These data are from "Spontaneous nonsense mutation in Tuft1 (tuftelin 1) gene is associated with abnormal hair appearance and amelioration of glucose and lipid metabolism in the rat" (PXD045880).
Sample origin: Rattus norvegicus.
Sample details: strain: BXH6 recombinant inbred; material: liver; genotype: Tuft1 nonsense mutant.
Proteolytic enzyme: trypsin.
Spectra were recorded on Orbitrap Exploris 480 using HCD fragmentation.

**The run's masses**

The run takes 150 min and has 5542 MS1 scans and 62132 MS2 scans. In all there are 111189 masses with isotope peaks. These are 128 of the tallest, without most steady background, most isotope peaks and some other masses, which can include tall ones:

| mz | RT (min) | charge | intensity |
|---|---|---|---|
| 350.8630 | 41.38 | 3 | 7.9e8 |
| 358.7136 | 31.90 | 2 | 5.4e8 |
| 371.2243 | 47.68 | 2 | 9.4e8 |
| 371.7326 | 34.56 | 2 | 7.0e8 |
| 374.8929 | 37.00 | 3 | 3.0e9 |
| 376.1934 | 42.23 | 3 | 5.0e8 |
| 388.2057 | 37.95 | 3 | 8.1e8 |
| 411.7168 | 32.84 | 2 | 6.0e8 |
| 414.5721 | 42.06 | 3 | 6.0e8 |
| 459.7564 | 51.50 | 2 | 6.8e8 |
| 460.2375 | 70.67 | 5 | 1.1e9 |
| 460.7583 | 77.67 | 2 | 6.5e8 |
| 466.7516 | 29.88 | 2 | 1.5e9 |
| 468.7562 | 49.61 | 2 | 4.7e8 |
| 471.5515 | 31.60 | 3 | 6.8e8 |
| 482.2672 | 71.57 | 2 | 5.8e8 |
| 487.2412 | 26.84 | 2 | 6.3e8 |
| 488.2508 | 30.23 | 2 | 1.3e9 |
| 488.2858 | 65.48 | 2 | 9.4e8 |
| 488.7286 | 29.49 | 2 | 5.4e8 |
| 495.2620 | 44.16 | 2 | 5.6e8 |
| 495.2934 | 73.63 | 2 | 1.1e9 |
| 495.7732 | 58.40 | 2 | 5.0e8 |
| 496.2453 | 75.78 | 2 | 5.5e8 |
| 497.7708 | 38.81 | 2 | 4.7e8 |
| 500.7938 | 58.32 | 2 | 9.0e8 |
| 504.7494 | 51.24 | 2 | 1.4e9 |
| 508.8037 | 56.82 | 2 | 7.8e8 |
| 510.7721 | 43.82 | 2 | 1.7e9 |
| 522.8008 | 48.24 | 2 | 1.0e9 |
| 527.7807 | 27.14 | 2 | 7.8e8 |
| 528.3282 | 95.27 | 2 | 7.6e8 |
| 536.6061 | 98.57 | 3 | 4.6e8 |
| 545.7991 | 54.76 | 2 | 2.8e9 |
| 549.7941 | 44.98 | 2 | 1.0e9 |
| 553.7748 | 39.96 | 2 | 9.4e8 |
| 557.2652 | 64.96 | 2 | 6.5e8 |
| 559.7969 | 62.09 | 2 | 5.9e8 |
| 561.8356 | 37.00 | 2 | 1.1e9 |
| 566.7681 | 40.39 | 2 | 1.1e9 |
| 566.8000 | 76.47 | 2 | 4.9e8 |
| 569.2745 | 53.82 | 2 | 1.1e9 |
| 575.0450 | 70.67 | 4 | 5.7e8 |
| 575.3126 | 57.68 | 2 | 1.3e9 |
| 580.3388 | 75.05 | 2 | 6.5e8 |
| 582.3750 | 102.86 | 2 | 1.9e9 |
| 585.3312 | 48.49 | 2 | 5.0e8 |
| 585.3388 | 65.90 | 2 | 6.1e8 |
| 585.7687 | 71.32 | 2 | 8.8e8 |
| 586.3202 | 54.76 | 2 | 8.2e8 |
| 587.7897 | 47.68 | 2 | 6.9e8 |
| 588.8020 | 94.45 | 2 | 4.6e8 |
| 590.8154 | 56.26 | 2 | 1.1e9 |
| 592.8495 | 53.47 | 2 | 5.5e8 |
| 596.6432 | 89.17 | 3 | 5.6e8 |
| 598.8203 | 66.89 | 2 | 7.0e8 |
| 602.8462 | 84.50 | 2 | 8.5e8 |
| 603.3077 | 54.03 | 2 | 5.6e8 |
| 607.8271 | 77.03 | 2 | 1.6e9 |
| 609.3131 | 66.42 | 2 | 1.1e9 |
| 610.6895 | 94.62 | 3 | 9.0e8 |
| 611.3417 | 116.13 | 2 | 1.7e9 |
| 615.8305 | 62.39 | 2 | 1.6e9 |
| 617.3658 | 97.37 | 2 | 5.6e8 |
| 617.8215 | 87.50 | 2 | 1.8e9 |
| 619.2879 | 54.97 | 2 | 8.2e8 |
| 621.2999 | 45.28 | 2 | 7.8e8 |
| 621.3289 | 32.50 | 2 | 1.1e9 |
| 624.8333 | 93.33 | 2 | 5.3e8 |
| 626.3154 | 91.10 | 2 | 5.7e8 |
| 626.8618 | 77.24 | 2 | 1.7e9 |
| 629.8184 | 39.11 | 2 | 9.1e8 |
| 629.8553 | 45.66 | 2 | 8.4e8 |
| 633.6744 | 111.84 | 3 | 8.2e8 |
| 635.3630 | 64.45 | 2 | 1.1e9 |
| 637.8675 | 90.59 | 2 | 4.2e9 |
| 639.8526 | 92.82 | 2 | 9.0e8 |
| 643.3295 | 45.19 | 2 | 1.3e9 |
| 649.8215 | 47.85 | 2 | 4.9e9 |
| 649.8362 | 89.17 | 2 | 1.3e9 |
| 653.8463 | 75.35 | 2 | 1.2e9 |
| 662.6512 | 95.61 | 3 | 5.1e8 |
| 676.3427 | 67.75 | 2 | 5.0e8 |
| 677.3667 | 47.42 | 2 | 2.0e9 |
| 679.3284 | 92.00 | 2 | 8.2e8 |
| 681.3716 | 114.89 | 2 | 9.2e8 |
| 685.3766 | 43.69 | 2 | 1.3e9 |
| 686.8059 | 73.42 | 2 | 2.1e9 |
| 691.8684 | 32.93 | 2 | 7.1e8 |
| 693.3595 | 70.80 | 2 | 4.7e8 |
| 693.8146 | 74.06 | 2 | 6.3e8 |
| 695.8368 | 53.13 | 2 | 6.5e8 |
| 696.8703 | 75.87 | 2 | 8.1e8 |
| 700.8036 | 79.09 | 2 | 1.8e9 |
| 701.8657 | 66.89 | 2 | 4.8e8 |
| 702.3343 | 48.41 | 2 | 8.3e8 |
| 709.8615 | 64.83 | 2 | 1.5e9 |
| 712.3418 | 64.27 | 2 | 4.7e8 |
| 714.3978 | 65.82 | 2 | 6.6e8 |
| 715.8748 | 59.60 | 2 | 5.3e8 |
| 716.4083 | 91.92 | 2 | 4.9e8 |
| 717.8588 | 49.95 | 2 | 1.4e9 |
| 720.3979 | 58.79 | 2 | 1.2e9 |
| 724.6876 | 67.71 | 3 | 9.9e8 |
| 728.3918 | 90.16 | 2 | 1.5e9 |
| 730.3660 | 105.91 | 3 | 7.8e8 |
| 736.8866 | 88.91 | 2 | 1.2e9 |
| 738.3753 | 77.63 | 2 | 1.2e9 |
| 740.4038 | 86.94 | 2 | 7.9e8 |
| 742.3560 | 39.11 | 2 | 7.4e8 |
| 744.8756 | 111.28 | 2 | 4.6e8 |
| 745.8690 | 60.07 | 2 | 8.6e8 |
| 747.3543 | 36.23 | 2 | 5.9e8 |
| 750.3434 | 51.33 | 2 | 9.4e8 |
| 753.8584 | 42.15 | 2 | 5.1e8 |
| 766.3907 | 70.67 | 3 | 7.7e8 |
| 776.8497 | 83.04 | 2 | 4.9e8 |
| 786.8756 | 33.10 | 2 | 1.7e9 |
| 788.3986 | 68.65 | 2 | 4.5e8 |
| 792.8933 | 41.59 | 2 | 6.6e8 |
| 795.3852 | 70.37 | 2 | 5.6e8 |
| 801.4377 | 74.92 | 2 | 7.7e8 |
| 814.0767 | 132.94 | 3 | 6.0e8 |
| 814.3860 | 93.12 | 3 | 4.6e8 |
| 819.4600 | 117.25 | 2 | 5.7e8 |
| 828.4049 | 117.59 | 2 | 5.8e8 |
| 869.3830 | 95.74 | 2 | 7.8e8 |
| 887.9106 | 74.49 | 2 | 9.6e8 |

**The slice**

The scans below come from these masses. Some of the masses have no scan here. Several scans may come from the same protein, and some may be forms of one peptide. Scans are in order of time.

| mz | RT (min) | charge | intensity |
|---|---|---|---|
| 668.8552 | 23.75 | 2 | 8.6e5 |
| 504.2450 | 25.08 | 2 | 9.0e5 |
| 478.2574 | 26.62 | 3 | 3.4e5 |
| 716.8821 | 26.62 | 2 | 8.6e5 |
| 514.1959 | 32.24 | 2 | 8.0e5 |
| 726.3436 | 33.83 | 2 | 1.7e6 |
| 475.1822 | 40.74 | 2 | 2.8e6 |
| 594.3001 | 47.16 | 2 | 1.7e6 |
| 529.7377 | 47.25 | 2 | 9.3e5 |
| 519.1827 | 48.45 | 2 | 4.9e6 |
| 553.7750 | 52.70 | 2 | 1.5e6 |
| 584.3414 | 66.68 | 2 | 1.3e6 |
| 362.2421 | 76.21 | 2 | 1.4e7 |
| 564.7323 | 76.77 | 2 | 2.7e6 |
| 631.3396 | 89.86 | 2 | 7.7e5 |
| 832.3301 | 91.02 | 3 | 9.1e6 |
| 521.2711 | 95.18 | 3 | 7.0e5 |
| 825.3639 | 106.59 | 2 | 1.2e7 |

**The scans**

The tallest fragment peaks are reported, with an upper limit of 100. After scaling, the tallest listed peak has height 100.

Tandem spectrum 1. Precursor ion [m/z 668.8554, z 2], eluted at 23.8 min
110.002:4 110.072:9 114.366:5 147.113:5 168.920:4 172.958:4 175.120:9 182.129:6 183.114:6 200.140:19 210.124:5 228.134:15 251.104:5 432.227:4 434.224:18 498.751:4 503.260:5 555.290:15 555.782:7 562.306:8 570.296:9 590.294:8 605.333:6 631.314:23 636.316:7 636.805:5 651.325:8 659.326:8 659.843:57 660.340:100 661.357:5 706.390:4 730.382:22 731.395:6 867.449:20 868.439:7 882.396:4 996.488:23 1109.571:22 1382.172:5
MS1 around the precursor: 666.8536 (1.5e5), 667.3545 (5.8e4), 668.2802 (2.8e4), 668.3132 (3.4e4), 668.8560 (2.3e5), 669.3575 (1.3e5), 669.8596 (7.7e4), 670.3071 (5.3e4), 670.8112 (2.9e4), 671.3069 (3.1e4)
First choice: QVIEHVQAQER (0.99)
Protein: PML nuclear body scaffold (Pml, F1M589)
Assignments: 660.340 precursor-NH3++, 659.843 precursor-H2O++, 631.314 y5, 996.488 y8, 730.382 y6, 1109.571 y9, 867.449 y7, 200.140 a2, 434.224 y7++, 228.134 b2, 555.290 y9++, 110.072 immonium H, 175.120 y1, 590.294 b5-NH3, 210.124 b2-H2O, 503.260 y4, 498.751 y8++, 706.390 b6, 432.227 y3

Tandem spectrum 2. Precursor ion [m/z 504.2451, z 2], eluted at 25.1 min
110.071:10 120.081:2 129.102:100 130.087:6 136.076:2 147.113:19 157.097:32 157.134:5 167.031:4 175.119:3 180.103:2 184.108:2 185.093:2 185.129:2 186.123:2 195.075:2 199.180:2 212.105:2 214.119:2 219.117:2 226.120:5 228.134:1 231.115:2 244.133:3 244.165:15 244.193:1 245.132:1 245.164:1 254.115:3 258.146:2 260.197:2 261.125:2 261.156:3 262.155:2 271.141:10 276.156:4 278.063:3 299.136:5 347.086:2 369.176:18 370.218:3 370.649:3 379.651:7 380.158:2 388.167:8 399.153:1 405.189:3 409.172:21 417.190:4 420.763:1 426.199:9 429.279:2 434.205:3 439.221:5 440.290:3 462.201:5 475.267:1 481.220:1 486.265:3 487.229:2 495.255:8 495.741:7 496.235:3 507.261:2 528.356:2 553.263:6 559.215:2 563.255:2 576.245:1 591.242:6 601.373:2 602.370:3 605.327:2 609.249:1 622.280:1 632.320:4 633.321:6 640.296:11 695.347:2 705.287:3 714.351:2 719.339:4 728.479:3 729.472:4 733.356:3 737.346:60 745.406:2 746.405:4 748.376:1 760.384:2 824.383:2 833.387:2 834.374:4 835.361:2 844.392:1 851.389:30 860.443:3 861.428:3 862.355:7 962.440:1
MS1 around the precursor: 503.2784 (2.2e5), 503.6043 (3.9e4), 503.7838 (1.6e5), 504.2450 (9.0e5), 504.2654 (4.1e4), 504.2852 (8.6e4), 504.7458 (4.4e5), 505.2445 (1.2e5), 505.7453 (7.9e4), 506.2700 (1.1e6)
First choice: GVNPSNYEK (0.99)
Protein: ADP-ribosylhydrolase ARH1 (Adprh, Q02589)
Assignments: 129.102 a2, 737.346 y6, 157.097 b2, 851.389 y7, 147.113 y1, 369.176 y6++, 640.296 y5, 271.141 b3, 426.199 y7++, 553.263 y4, 591.242 internal PSNYE, 130.087 y1-NH3, 462.201 internal PSNY, 439.221 y3, 299.136 internal NPS, 276.156 y2, 719.339 y6-H2O, 834.374 y7-NH3, 417.190 y7-H2O++, 254.115 b3-NH3, 184.108 internal NP-CO, 136.076 immonium Y, 833.387 y7-H2O, 258.146 y2-H2O, 186.123 internal VN-CO, 212.105 internal NP, 214.119 internal VN, 185.093 internal PS, 622.280 y5-H2O

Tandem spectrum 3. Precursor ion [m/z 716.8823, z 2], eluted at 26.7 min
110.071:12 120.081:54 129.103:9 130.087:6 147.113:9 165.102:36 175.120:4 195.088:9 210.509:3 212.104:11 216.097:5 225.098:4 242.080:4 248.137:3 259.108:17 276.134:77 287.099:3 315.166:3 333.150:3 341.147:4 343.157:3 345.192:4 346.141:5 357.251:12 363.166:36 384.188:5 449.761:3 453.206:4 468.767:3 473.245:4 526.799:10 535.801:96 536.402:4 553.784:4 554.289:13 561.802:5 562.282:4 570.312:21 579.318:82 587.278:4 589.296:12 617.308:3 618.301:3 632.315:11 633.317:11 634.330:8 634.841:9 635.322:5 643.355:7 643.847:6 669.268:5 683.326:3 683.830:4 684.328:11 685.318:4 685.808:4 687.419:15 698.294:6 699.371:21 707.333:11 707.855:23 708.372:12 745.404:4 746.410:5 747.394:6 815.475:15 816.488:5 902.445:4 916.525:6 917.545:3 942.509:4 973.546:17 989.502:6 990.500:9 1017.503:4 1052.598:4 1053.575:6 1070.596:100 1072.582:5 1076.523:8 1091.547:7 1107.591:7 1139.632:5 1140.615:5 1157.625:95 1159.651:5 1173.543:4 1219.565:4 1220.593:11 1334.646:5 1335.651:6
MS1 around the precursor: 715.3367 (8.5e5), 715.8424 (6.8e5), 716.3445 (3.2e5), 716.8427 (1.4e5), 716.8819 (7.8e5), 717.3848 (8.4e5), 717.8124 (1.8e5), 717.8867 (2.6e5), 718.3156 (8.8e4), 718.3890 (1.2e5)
First choice: FQSPGTQSSRPIK (0.99)
Protein: Aldehyde dehydrogenase family 16 member A1 (Aldh16a1, Q3T1L0)
Assignments: 1070.596 y10, 535.801 y10++, 1157.625 y11, 579.318 y11++, 276.134 b2, 120.081 immonium F, 363.166 b3, 570.312 y11-H2O++, 259.108 b2-NH3, 973.546 y9, 815.475 y7, 687.419 y6, 708.372 precursor-NH3++, 357.251 y3, 526.799 y10-H2O++, 147.113 y1, 634.841 y12-NH3++, 129.103 y1-H2O, 634.330 y12-H2O++, 1076.523 b10, 643.355 y12++, 1053.575 y10-NH3, 916.525 y8, 130.087 y1-NH3, 1140.615 y11-NH3, 384.188 internal PGTQ, 346.141 b3-NH3, 1139.632 y11-H2O, 635.322 b12-NH3++, 216.097 internal QS, 1052.598 y10-H2O, 587.278 b11++, 248.137 a2, 449.761 y8-H2O++

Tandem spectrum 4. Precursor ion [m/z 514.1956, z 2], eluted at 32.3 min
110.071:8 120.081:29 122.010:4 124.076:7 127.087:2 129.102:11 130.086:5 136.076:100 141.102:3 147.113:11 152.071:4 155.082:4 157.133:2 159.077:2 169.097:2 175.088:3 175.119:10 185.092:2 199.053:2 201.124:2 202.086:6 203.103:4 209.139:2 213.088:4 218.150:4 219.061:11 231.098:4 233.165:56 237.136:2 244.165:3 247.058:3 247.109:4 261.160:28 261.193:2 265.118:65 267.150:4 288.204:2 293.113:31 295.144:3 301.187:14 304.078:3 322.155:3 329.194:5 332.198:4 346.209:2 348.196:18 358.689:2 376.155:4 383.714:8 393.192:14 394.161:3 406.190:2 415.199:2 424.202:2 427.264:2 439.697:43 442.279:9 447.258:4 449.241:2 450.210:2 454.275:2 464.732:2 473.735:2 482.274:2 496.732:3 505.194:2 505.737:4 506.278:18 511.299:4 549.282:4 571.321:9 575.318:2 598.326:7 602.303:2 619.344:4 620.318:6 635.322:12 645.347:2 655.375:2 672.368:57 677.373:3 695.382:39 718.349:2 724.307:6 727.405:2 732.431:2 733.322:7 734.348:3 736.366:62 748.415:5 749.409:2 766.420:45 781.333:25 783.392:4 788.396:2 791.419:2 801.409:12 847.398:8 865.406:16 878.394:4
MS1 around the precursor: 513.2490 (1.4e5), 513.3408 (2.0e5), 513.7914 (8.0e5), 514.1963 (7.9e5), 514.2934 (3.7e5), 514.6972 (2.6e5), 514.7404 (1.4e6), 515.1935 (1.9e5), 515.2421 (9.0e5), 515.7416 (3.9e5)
First choice: C(+45.99)PGC(+45.99)QTQAK (0.90)
Protein: PML nuclear body scaffold (Pml, F1M589)
Assignments: 439.697 y8++, 781.333 y7, 129.102 y1-H2O, 219.061 a2, 147.113 y1, 724.307 y6, 130.086 y1-NH3, 122.010 a1, 447.258 y4, 878.394 y8, 218.150 y2, 247.058 b2, 304.078 b3, 575.318 y5, 346.209 y3, 505.194 precursor-H2O++, 201.124 y2-NH3

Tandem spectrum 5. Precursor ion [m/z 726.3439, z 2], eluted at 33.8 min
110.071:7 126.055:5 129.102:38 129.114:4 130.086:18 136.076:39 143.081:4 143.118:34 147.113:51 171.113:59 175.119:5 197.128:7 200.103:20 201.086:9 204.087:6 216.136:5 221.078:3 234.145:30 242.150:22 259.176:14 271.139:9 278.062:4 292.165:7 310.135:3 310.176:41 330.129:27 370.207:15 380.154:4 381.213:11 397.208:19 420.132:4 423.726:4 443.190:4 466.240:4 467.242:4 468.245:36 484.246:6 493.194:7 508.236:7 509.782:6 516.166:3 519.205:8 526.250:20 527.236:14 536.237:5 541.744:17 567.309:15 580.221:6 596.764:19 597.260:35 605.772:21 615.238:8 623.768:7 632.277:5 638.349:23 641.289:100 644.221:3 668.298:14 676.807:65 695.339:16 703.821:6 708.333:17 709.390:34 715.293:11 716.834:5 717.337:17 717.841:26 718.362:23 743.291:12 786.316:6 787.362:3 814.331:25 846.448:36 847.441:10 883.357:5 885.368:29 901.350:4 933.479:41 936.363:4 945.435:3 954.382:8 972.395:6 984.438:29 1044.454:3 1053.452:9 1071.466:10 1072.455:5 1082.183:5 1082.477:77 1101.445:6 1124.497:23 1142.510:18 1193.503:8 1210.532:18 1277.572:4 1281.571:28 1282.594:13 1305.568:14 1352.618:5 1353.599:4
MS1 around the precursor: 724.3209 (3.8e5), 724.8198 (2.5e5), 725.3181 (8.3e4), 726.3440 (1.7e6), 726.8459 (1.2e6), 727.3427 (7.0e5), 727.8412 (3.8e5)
First choice: VAAQC(+45.99)SHAAVSAYK (0.99)
Protein: Peptidyl-tRNA hydrolase 2, mitochondrial (Ptrh2, F6S1A7)
Assignments: 641.289 y12++, 1082.477 y10, 676.807 y13++, 171.113 b2, 147.113 y1, 933.479 y9, 310.176 y2, 136.076 immonium Y, 129.102 y1-H2O, 846.448 y8, 468.245 y4, 597.260 y11-NH3++, 143.118 a2, 709.390 y7, 885.368 b9, 984.438 b10, 1281.571 y12, 717.841 precursor-H2O++ iso1, 814.331 b8, 638.349 y6, 1124.497 b12-H2O, 242.150 b3, 605.772 y11++, 200.103 internal AQ, 596.764 y11-H2O++, 130.086 y1-NH3, 1210.532 y11, 1142.510 b12, 717.337 precursor-H2O++, 541.744 y10++, 567.309 y5, 370.207 b4, 527.236 b11-H2O++, 1305.568 b13, 668.298 y13-NH3++, 743.291 b7, 381.213 y3, 1071.466 b11, 1053.452 b11-H2O, 271.139 internal AAQ, 1193.503 y11-NH3, 519.205 b5, 110.071 immonium H, 292.165 y2-H2O, 632.277 y12-H2O++, 536.237 b11++, 1352.618 y13, 467.242 y9++, 1277.572 a13, 423.726 y8++, 278.062 internal QC(+45.99), 143.081 internal AA, 443.190 b9++

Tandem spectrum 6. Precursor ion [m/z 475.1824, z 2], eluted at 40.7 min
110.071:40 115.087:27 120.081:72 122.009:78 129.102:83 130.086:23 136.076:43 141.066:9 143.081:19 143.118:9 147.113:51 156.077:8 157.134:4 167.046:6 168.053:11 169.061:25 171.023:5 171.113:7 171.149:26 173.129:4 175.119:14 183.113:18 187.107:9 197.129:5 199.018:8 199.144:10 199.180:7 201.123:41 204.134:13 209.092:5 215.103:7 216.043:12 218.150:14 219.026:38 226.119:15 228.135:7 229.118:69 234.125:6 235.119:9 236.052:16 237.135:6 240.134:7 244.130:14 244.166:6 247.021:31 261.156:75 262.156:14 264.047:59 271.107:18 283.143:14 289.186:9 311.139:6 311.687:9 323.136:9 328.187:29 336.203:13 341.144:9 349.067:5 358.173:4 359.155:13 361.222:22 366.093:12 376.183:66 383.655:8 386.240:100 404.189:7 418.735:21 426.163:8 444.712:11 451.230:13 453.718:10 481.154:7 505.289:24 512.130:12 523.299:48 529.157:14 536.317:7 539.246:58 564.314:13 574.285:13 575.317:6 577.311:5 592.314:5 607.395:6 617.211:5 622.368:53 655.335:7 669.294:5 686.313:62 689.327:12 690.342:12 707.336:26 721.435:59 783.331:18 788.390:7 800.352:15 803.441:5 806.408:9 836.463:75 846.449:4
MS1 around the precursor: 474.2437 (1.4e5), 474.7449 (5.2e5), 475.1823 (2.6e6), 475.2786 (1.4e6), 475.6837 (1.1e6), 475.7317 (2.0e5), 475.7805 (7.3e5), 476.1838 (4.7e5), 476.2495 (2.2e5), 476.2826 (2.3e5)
First choice: C(+45.99)NFYDNK (0.99)
Protein: Carboxypeptidase (Ctsa, A6JXC2)
Assignments: 129.102 y1-H2O, 122.009 a1, 261.156 y2, 120.081 immonium F, 376.183 y3, 686.313 y5, 264.047 b2, 539.246 y4, 147.113 y1, 136.076 immonium Y, 247.021 b2-NH3, 130.086 y1-NH3, 783.331 y6-NH3, 236.052 a2, 800.352 y6, 244.130 y2-NH3, 359.155 y3-NH3, 426.163 internal FYD, 669.294 y5-NH3, 358.173 y3-H2O

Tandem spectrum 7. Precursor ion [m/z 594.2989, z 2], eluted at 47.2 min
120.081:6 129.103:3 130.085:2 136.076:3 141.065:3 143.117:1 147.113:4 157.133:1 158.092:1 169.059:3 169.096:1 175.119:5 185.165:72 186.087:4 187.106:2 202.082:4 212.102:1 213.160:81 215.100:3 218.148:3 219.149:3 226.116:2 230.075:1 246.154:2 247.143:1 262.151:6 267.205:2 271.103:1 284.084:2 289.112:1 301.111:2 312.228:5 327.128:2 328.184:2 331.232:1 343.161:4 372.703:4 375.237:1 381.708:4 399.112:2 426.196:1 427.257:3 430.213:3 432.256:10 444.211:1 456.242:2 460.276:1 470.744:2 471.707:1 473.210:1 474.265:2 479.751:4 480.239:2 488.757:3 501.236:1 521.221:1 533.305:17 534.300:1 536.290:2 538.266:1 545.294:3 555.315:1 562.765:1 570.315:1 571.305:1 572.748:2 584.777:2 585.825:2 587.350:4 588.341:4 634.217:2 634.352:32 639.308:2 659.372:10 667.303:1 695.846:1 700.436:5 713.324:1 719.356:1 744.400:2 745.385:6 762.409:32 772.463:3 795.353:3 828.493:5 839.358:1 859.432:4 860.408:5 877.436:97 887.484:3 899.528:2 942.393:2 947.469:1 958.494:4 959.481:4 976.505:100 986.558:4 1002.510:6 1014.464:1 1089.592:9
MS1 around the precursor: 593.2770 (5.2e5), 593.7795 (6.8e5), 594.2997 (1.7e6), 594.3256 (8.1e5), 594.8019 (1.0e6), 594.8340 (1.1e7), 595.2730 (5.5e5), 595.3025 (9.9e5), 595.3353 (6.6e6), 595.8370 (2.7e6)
First choice: ANDDLAQEIAK (0.90)
Protein: Protein O-glucosyltransferase 1 (Poglut1, G3V9D0)
Assignments: 659.372 y6, 1002.510 y9, 147.113 y1, 588.341 y5, 186.087 b2, 887.484 y8, 772.463 y7, 129.103 y1-H2O, 169.059 b2-NH3, 218.148 y2, 399.112 b4-NH3, 130.085 y1-NH3, 301.111 b3, 284.084 b3-NH3, 158.092 a2, 331.232 y3, 460.276 y4, 571.305 y5-NH3, 839.358 b8-H2O

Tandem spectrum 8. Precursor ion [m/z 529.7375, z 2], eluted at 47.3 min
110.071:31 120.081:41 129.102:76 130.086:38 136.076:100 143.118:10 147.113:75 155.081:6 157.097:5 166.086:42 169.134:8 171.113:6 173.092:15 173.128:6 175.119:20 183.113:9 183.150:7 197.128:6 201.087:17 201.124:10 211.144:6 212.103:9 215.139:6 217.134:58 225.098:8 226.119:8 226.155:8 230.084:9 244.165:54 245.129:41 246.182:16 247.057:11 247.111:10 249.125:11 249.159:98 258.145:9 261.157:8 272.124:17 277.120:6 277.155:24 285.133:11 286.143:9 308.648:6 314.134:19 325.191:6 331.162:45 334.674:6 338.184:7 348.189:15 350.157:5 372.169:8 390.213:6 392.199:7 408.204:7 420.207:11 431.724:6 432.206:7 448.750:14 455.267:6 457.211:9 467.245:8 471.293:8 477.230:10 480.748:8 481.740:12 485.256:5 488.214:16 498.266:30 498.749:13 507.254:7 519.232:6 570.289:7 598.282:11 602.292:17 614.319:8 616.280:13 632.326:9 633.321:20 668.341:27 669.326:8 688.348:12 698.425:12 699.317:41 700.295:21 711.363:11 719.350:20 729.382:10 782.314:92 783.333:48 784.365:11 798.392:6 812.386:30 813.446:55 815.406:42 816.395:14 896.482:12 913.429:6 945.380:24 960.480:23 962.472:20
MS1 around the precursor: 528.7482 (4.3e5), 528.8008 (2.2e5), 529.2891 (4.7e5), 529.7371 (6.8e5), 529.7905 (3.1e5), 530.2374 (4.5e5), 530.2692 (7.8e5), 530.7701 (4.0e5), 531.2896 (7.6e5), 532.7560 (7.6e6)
First choice: LYC(+45.99)GVESNK (0.99)
Protein: Exosome complex component 10 (Exosc10, D4A1X2)
Assignments: 136.076 immonium Y, 249.159 a2, 782.314 y7, 129.102 y1-H2O, 147.113 y1, 331.162 y3-NH3, 130.086 y1-NH3, 277.155 b2, 945.380 y8, 633.321 y6, 348.189 y3, 477.230 y4, 261.157 y2, 308.648 y6-NH3++

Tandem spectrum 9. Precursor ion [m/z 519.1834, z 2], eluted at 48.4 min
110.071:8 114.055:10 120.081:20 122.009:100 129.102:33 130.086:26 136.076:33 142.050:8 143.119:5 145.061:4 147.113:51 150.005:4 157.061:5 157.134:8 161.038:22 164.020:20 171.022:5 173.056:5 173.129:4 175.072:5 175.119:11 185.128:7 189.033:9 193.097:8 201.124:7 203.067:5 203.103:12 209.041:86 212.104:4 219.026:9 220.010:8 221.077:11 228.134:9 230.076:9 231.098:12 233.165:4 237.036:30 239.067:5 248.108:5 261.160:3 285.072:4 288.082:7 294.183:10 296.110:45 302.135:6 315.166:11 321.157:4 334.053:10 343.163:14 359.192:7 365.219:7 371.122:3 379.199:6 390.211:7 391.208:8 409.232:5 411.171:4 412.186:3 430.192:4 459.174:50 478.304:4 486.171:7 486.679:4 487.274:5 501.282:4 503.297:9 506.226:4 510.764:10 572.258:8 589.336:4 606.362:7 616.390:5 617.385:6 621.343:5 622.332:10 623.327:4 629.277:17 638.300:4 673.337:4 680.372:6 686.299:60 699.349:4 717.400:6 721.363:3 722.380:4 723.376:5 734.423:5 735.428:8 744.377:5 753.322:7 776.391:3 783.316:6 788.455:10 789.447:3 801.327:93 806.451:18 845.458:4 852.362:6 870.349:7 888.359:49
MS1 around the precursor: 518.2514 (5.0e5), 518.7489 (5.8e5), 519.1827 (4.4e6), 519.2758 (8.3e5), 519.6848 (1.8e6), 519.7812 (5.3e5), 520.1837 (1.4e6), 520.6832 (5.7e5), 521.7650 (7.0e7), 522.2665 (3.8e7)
First choice: C(+45.99)SDGGIYC(+45.99)K (0.99)
Protein: 1,4-alpha-glucan branching enzyme (Gbe1, A0A0G2JTB2)
Assignments: 122.009 a1, 801.327 y7, 209.041 a2, 686.299 y6, 147.113 y1, 459.174 y3, 888.359 y8, 296.110 y2, 136.076 immonium Y, 129.102 y1-H2O, 237.036 b2, 130.086 y1-NH3, 629.277 y5, 343.163 internal DGGI, 334.053 b3-H2O, 219.026 b2-H2O, 230.076 internal DGG, 228.134 internal GGI, 572.258 y4, 870.349 y8-H2O, 783.316 y7-H2O, 203.067 internal SD, 175.072 internal SD-CO, 173.056 internal DG, 145.061 internal DG-CO

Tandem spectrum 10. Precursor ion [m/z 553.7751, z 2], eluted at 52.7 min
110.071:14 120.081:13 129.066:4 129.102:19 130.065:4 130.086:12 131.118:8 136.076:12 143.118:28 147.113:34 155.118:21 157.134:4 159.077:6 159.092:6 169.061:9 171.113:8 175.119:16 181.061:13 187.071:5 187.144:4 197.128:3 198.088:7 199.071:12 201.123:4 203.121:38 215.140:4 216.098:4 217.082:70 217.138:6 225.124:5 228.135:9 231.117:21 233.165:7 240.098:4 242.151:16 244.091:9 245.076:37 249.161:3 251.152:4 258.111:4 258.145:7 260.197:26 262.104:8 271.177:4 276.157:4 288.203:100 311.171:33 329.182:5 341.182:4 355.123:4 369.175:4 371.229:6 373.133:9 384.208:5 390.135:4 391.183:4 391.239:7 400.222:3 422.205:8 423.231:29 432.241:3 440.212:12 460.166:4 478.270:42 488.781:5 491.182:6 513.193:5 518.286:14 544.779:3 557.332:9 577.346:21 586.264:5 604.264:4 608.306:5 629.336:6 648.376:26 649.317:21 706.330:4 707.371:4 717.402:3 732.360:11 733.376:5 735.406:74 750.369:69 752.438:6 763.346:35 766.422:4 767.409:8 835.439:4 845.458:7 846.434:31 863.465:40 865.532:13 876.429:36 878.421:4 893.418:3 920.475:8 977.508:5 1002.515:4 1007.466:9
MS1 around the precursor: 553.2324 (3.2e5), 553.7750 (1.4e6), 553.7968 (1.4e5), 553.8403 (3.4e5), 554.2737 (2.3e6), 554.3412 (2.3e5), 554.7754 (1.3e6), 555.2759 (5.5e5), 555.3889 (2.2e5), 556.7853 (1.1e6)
First choice: EGGITMEELK (0.99)
Protein: C4b-binding protein beta chain (C4bpb, Q63515)
Assignments: 750.369 y6, 863.465 y7, 147.113 y1, 846.434 y7-NH3, 423.231 y7-H2O++, 260.197 y2, 649.317 y5, 129.102 y1-H2O, 518.286 y4, 130.086 y1-NH3, 440.212 b5-H2O, 732.360 y6-H2O, 244.091 b3, 228.135 internal GGI, 169.061 b2-H2O, 920.475 y8, 845.458 y7-H2O, 491.182 internal TMEE, 159.077 a2, 371.229 y3-H2O, 187.071 b2, 977.508 y9, 329.182 internal GGIT, 216.098 a3, 390.135 internal MEE, 544.779 precursor-H2O++

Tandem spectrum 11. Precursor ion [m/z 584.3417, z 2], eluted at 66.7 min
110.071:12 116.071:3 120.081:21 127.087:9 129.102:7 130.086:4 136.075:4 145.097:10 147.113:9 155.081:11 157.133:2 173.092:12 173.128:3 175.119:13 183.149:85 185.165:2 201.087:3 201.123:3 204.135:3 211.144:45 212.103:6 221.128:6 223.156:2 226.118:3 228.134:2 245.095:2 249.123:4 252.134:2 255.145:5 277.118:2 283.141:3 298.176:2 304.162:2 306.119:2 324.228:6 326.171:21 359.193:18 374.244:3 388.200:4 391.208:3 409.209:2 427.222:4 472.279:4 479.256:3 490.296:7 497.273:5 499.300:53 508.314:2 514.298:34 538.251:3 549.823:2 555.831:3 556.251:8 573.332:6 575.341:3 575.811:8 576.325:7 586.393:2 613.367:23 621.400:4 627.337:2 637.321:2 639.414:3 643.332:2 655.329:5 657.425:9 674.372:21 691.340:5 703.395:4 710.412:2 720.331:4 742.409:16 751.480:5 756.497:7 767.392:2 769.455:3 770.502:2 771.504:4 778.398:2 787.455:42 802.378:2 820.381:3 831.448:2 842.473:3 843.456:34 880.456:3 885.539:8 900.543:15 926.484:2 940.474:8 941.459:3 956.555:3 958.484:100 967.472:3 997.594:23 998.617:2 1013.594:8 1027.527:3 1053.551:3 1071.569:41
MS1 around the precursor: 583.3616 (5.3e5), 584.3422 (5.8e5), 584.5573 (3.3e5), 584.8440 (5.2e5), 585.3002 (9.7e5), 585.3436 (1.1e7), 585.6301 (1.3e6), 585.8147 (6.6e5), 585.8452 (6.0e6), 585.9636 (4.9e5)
First choice: GPGAEVALVGGLK (0.90)
Protein: Angel homolog 2 (Angel2, F1LT13)
Assignments: 155.081 b2, 657.425 y7, 147.113 y1, 127.087 a2, 885.539 y9, 1013.594 y11, 756.497 y8, 129.102 y1-H2O, 212.103 b3, 255.145 a4, 130.086 y1-NH3, 283.141 b4, 555.831 y12++, 374.244 y4, 575.341 precursor-H2O++, 586.393 y6

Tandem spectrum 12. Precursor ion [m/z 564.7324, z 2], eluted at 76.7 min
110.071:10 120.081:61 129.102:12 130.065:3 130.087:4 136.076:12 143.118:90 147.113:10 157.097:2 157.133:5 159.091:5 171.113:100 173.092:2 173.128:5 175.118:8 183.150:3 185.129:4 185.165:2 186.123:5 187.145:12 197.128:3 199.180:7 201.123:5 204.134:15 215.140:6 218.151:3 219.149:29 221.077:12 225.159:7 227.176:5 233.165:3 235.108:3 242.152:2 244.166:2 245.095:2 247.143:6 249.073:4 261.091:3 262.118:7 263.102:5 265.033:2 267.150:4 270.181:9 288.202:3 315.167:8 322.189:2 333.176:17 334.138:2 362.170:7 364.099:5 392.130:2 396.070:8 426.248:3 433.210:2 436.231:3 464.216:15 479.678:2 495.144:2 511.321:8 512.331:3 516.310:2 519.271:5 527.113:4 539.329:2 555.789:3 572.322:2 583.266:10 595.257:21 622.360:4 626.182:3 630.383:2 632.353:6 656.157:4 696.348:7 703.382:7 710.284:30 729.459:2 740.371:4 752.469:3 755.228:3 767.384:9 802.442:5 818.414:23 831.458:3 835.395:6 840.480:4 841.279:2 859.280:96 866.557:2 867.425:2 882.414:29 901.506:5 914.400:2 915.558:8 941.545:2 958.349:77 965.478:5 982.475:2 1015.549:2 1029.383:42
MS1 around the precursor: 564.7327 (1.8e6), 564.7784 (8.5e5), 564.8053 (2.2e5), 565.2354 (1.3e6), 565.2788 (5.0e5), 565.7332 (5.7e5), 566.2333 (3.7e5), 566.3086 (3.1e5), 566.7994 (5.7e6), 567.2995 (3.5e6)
First choice: VAVC(+45.99)DMMEGK (0.99)
Protein: Ubiquitin-conjugating enzyme E2 Z (Ube2z, Q3B7D1)
Assignments: 171.113 b2, 859.280 y7, 143.118 a2, 958.349 y8, 1029.383 y9, 710.284 y6, 595.257 y5, 333.176 y3, 464.216 y4, 204.134 y2, 221.077 internal VC(+45.99)-CO, 129.102 y1-H2O, 147.113 y1, 270.181 b3, 315.167 y3-H2O, 396.070 internal C(+45.99)DM, 364.099 internal VC(+45.99)D, 186.123 y2-H2O, 527.113 internal C(+45.99)DMM, 130.087 y1-NH3, 249.073 internal VC(+45.99), 261.091 internal ME, 392.130 internal MME, 479.678 y8++, 265.033 internal C(+45.99)D

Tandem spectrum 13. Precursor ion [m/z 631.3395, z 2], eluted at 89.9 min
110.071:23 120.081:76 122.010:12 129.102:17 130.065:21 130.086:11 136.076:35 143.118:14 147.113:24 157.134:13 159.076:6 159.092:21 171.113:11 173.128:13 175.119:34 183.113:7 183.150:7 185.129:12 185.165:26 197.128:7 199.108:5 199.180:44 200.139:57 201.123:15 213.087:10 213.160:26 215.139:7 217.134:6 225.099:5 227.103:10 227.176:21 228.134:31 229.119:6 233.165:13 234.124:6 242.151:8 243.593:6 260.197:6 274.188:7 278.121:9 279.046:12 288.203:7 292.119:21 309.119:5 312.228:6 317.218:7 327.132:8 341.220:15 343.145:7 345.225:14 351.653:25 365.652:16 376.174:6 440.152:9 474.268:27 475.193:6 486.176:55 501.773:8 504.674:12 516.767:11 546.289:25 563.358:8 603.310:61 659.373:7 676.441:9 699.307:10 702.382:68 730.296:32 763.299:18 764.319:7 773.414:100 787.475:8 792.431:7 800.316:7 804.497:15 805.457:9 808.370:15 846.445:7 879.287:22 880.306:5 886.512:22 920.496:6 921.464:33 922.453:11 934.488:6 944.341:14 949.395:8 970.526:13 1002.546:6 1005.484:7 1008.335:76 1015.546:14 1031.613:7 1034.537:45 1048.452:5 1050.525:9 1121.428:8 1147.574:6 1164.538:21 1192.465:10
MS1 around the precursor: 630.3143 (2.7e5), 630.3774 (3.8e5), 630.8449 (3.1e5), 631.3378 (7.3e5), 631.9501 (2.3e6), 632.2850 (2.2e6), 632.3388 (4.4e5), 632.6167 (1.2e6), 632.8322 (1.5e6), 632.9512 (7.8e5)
First choice: NIIIC(+45.99)LPTGSGK (0.99)
Protein: Interferon-induced helicase C domain-containing protein 1 (Ifih1, A6HLW0)
Assignments: 603.310 b5, 200.139 a2, 1034.537 y10, 921.464 y9, 228.134 b2, 546.289 y6, 147.113 y1, 129.102 y1-H2O, 808.370 y8, 341.220 b3, 130.086 y1-NH3, 659.373 y7

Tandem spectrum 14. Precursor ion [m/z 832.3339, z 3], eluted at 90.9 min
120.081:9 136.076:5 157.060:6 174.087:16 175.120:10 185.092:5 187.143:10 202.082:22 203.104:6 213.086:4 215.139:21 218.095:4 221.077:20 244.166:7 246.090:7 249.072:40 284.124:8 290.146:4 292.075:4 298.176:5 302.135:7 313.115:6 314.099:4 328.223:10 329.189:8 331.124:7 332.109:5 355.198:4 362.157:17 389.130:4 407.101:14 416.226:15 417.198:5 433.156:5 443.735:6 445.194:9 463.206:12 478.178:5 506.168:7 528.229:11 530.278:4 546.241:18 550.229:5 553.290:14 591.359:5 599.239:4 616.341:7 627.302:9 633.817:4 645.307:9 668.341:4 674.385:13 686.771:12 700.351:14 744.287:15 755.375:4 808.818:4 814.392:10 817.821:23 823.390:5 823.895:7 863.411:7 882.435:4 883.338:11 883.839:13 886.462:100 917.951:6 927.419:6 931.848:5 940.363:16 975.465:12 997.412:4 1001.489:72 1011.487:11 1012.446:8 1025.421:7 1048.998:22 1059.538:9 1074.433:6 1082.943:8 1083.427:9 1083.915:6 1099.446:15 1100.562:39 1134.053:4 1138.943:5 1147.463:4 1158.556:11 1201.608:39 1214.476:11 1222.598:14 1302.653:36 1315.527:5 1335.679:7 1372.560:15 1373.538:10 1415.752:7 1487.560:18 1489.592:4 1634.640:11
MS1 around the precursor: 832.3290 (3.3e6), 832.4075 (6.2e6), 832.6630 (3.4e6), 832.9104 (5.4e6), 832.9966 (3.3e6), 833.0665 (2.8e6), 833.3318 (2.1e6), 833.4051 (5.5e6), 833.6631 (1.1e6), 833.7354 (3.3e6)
First choice: NSEDGLNMFDGTDSC(+45.99)YFHSGPR (0.99)
Protein: 1,4-alpha-glucan branching enzyme (Gbe1, A0A0G2JTB2)
Assignments: 817.821 y14++, 202.082 b2, 1487.560 y13, 940.363 y16++, 174.087 a2, 1099.446 y9, 416.226 y4, 744.287 y13++, 1372.560 y12, 553.290 y5, 700.351 y6, 883.839 y15++ iso1, 686.771 y12++, 1214.476 y10, 883.338 y15++, 1634.640 y14, 175.120 y1, 120.081 immonium F, 1082.943 y19++, 329.189 y3, 1025.421 y18++, 863.411 y7, 331.124 b3, 313.115 b3-H2O, 1074.433 y19-NH3++, 1083.915 b19++, 931.848 y16-NH3++, 136.076 immonium Y, 1315.527 y11, 550.229 y9++, 1138.943 y20-NH3++, 332.109 internal SED, 808.818 y14-H2O++, 314.099 b3-NH3, 1147.463 y20++, 389.130 internal SEDG, 599.239 b6-NH3
Probable co-eluting peptide: C(+45.99)VLTTVDPDTGIIDR, 2+, precursor 832.41. Ions: 249.072 b2, 290.146 y2, 362.157 b3, 463.206 b4, 674.385 y6, 886.462 y8, 1001.489 y9, 1100.562 y10, 1201.608 y11, 1302.653 y12

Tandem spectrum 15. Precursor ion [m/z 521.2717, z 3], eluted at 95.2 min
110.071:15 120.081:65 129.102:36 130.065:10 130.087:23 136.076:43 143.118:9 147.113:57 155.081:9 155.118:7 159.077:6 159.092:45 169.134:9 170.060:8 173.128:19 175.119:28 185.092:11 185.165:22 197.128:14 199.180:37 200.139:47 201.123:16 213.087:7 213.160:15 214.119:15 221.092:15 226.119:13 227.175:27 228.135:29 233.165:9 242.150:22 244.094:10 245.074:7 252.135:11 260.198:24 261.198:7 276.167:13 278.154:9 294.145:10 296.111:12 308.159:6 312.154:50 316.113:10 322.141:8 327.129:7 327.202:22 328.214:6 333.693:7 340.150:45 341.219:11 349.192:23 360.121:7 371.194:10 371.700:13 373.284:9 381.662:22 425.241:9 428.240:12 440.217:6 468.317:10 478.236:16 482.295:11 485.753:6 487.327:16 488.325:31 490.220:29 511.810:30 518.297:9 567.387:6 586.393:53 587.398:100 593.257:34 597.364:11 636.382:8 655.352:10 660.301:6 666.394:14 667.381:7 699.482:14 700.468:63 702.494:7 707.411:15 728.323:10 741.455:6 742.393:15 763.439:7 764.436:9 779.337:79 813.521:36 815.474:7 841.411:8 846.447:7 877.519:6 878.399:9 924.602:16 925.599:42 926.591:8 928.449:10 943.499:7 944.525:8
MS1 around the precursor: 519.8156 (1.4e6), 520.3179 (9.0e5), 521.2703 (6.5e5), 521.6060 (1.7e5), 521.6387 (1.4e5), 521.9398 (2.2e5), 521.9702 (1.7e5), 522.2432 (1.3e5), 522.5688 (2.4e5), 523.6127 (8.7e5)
First choice: LLIQESVWDEAMK (0.99)
Protein: Aldehyde dehydrogenase family 16 member A1 (Aldh16a1, Q3T1L0)
Assignments: 779.337 y6, 147.113 y1, 159.092 immonium W, 199.180 a2, 129.102 y1-H2O, 593.257 y5, 227.175 b2, 349.192 y3, 130.087 y1-NH3, 381.662 y6-NH3++, 478.236 y4, 666.394 b6-H2O, 597.364 b5, 468.317 b4, 371.194 internal IQE, 316.113 internal DEA, 278.154 y2, 878.399 y7

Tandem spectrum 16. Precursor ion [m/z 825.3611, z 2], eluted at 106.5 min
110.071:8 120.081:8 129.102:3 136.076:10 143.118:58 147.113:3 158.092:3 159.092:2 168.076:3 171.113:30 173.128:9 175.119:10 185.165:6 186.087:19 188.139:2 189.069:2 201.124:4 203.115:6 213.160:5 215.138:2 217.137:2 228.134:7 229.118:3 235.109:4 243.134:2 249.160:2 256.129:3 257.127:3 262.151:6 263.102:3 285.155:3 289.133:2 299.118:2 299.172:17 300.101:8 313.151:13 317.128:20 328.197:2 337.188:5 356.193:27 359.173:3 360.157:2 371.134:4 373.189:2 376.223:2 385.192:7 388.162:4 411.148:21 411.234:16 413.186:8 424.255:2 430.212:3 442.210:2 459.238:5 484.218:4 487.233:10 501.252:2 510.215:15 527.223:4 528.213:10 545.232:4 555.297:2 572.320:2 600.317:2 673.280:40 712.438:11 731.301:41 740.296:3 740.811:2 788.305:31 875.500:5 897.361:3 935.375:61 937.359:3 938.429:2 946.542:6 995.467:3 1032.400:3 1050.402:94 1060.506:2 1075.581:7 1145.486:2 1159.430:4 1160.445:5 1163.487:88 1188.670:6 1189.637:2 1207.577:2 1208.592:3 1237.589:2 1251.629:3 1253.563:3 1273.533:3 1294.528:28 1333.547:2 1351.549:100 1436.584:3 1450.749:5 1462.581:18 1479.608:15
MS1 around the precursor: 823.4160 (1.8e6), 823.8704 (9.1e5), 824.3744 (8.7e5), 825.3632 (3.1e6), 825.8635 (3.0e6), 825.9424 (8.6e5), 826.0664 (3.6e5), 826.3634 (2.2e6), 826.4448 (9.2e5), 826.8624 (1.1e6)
First choice: AVQGMLDFDYVC(+45.99)SR (0.99)
Protein: ATP-citrate synthase (Acly, P16638)
Assignments: 1351.549 y11, 1050.402 y8, 1163.487 y9, 935.375 y7, 143.118 a2, 731.301 y12-H2O++, 673.280 y5, 788.305 y6, 171.113 b2, 1294.528 y10, 356.193 b4, 411.148 y3, 317.128 internal QGM, 186.087 internal QG, 1462.581 y12-NH3, 299.172 b3, 1479.608 y12, 510.215 y4, 487.233 b5, 136.076 immonium Y, 175.119 y1, 120.081 immonium F, 228.134 internal VQ, 262.151 y2, 459.238 a5, 235.109 internal DF-CO, 201.124 internal LD-CO, 158.092 y1-NH3, 229.118 internal LD, 285.155 internal VQG, 263.102 internal DF, 1032.400 y8-H2O, 430.212 internal QGML, 1333.547 y11-H2O, 189.069 internal GM, 600.317 b6, 360.157 internal MLD, 572.320 a6, 328.197 a4, 1145.486 y9-H2O

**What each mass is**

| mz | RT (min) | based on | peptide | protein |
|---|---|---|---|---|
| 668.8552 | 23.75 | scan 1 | QVIEHVQAQER | Pml |
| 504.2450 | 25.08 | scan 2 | GVNPSNYEK | Adprh |
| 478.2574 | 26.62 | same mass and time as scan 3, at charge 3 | FQSPGTQSSRPIK | Aldh16a1 |
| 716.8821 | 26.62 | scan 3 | FQSPGTQSSRPIK | Aldh16a1 |
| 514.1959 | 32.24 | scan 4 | C(+45.99)PGC(+45.99)QTQAK | Pml |
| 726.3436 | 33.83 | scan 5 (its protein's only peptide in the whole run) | VAAQC(+45.99)SHAAVSAYK | Ptrh2 (rests on one peptide) |
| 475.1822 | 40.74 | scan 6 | C(+45.99)NFYDNK | Ctsa |
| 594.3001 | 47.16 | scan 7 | ANDDLAQEIAK | Poglut1 |
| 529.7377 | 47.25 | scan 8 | LYC(+45.99)GVESNK | Exosc10 |
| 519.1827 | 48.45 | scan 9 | C(+45.99)SDGGIYC(+45.99)K | Gbe1 |
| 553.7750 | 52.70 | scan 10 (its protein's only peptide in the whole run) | EGGITMEELK | C4bpb (rests on one peptide) |
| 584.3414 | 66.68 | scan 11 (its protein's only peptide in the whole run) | GPGAEVALVGGLK | Angel2 (rests on one peptide) |
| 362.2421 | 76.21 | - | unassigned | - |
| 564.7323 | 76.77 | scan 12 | VAVC(+45.99)DMMEGK | Ube2z |
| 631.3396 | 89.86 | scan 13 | NIIIC(+45.99)LPTGSGK | Ifih1 |
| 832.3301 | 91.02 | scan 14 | NSEDGLNMFDGTDSC(+45.99)YFHSGPR | Gbe1 |
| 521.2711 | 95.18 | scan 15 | LLIQESVWDEAMK | Aldh16a1 |
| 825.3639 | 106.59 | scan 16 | AVQGMLDFDYVC(+45.99)SR | Acly |

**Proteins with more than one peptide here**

- Scans 1 and 4: 2 peptides of PML nuclear body scaffold (Pml, F1M589). These scans cover residues 79-87 and 306-316 of its 934 residues.
- Scans 3 and 15: 2 peptides of Aldehyde dehydrogenase family 16 member A1 (Aldh16a1, Q3T1L0). These scans cover residues 309-321 and 536-548 of its 802 residues.
- Scans 9 and 14: 2 peptides of 1,4-alpha-glucan branching enzyme (Gbe1, A0A0G2JTB2). These scans cover residues 81-89 and 295-316 of its 727 residues.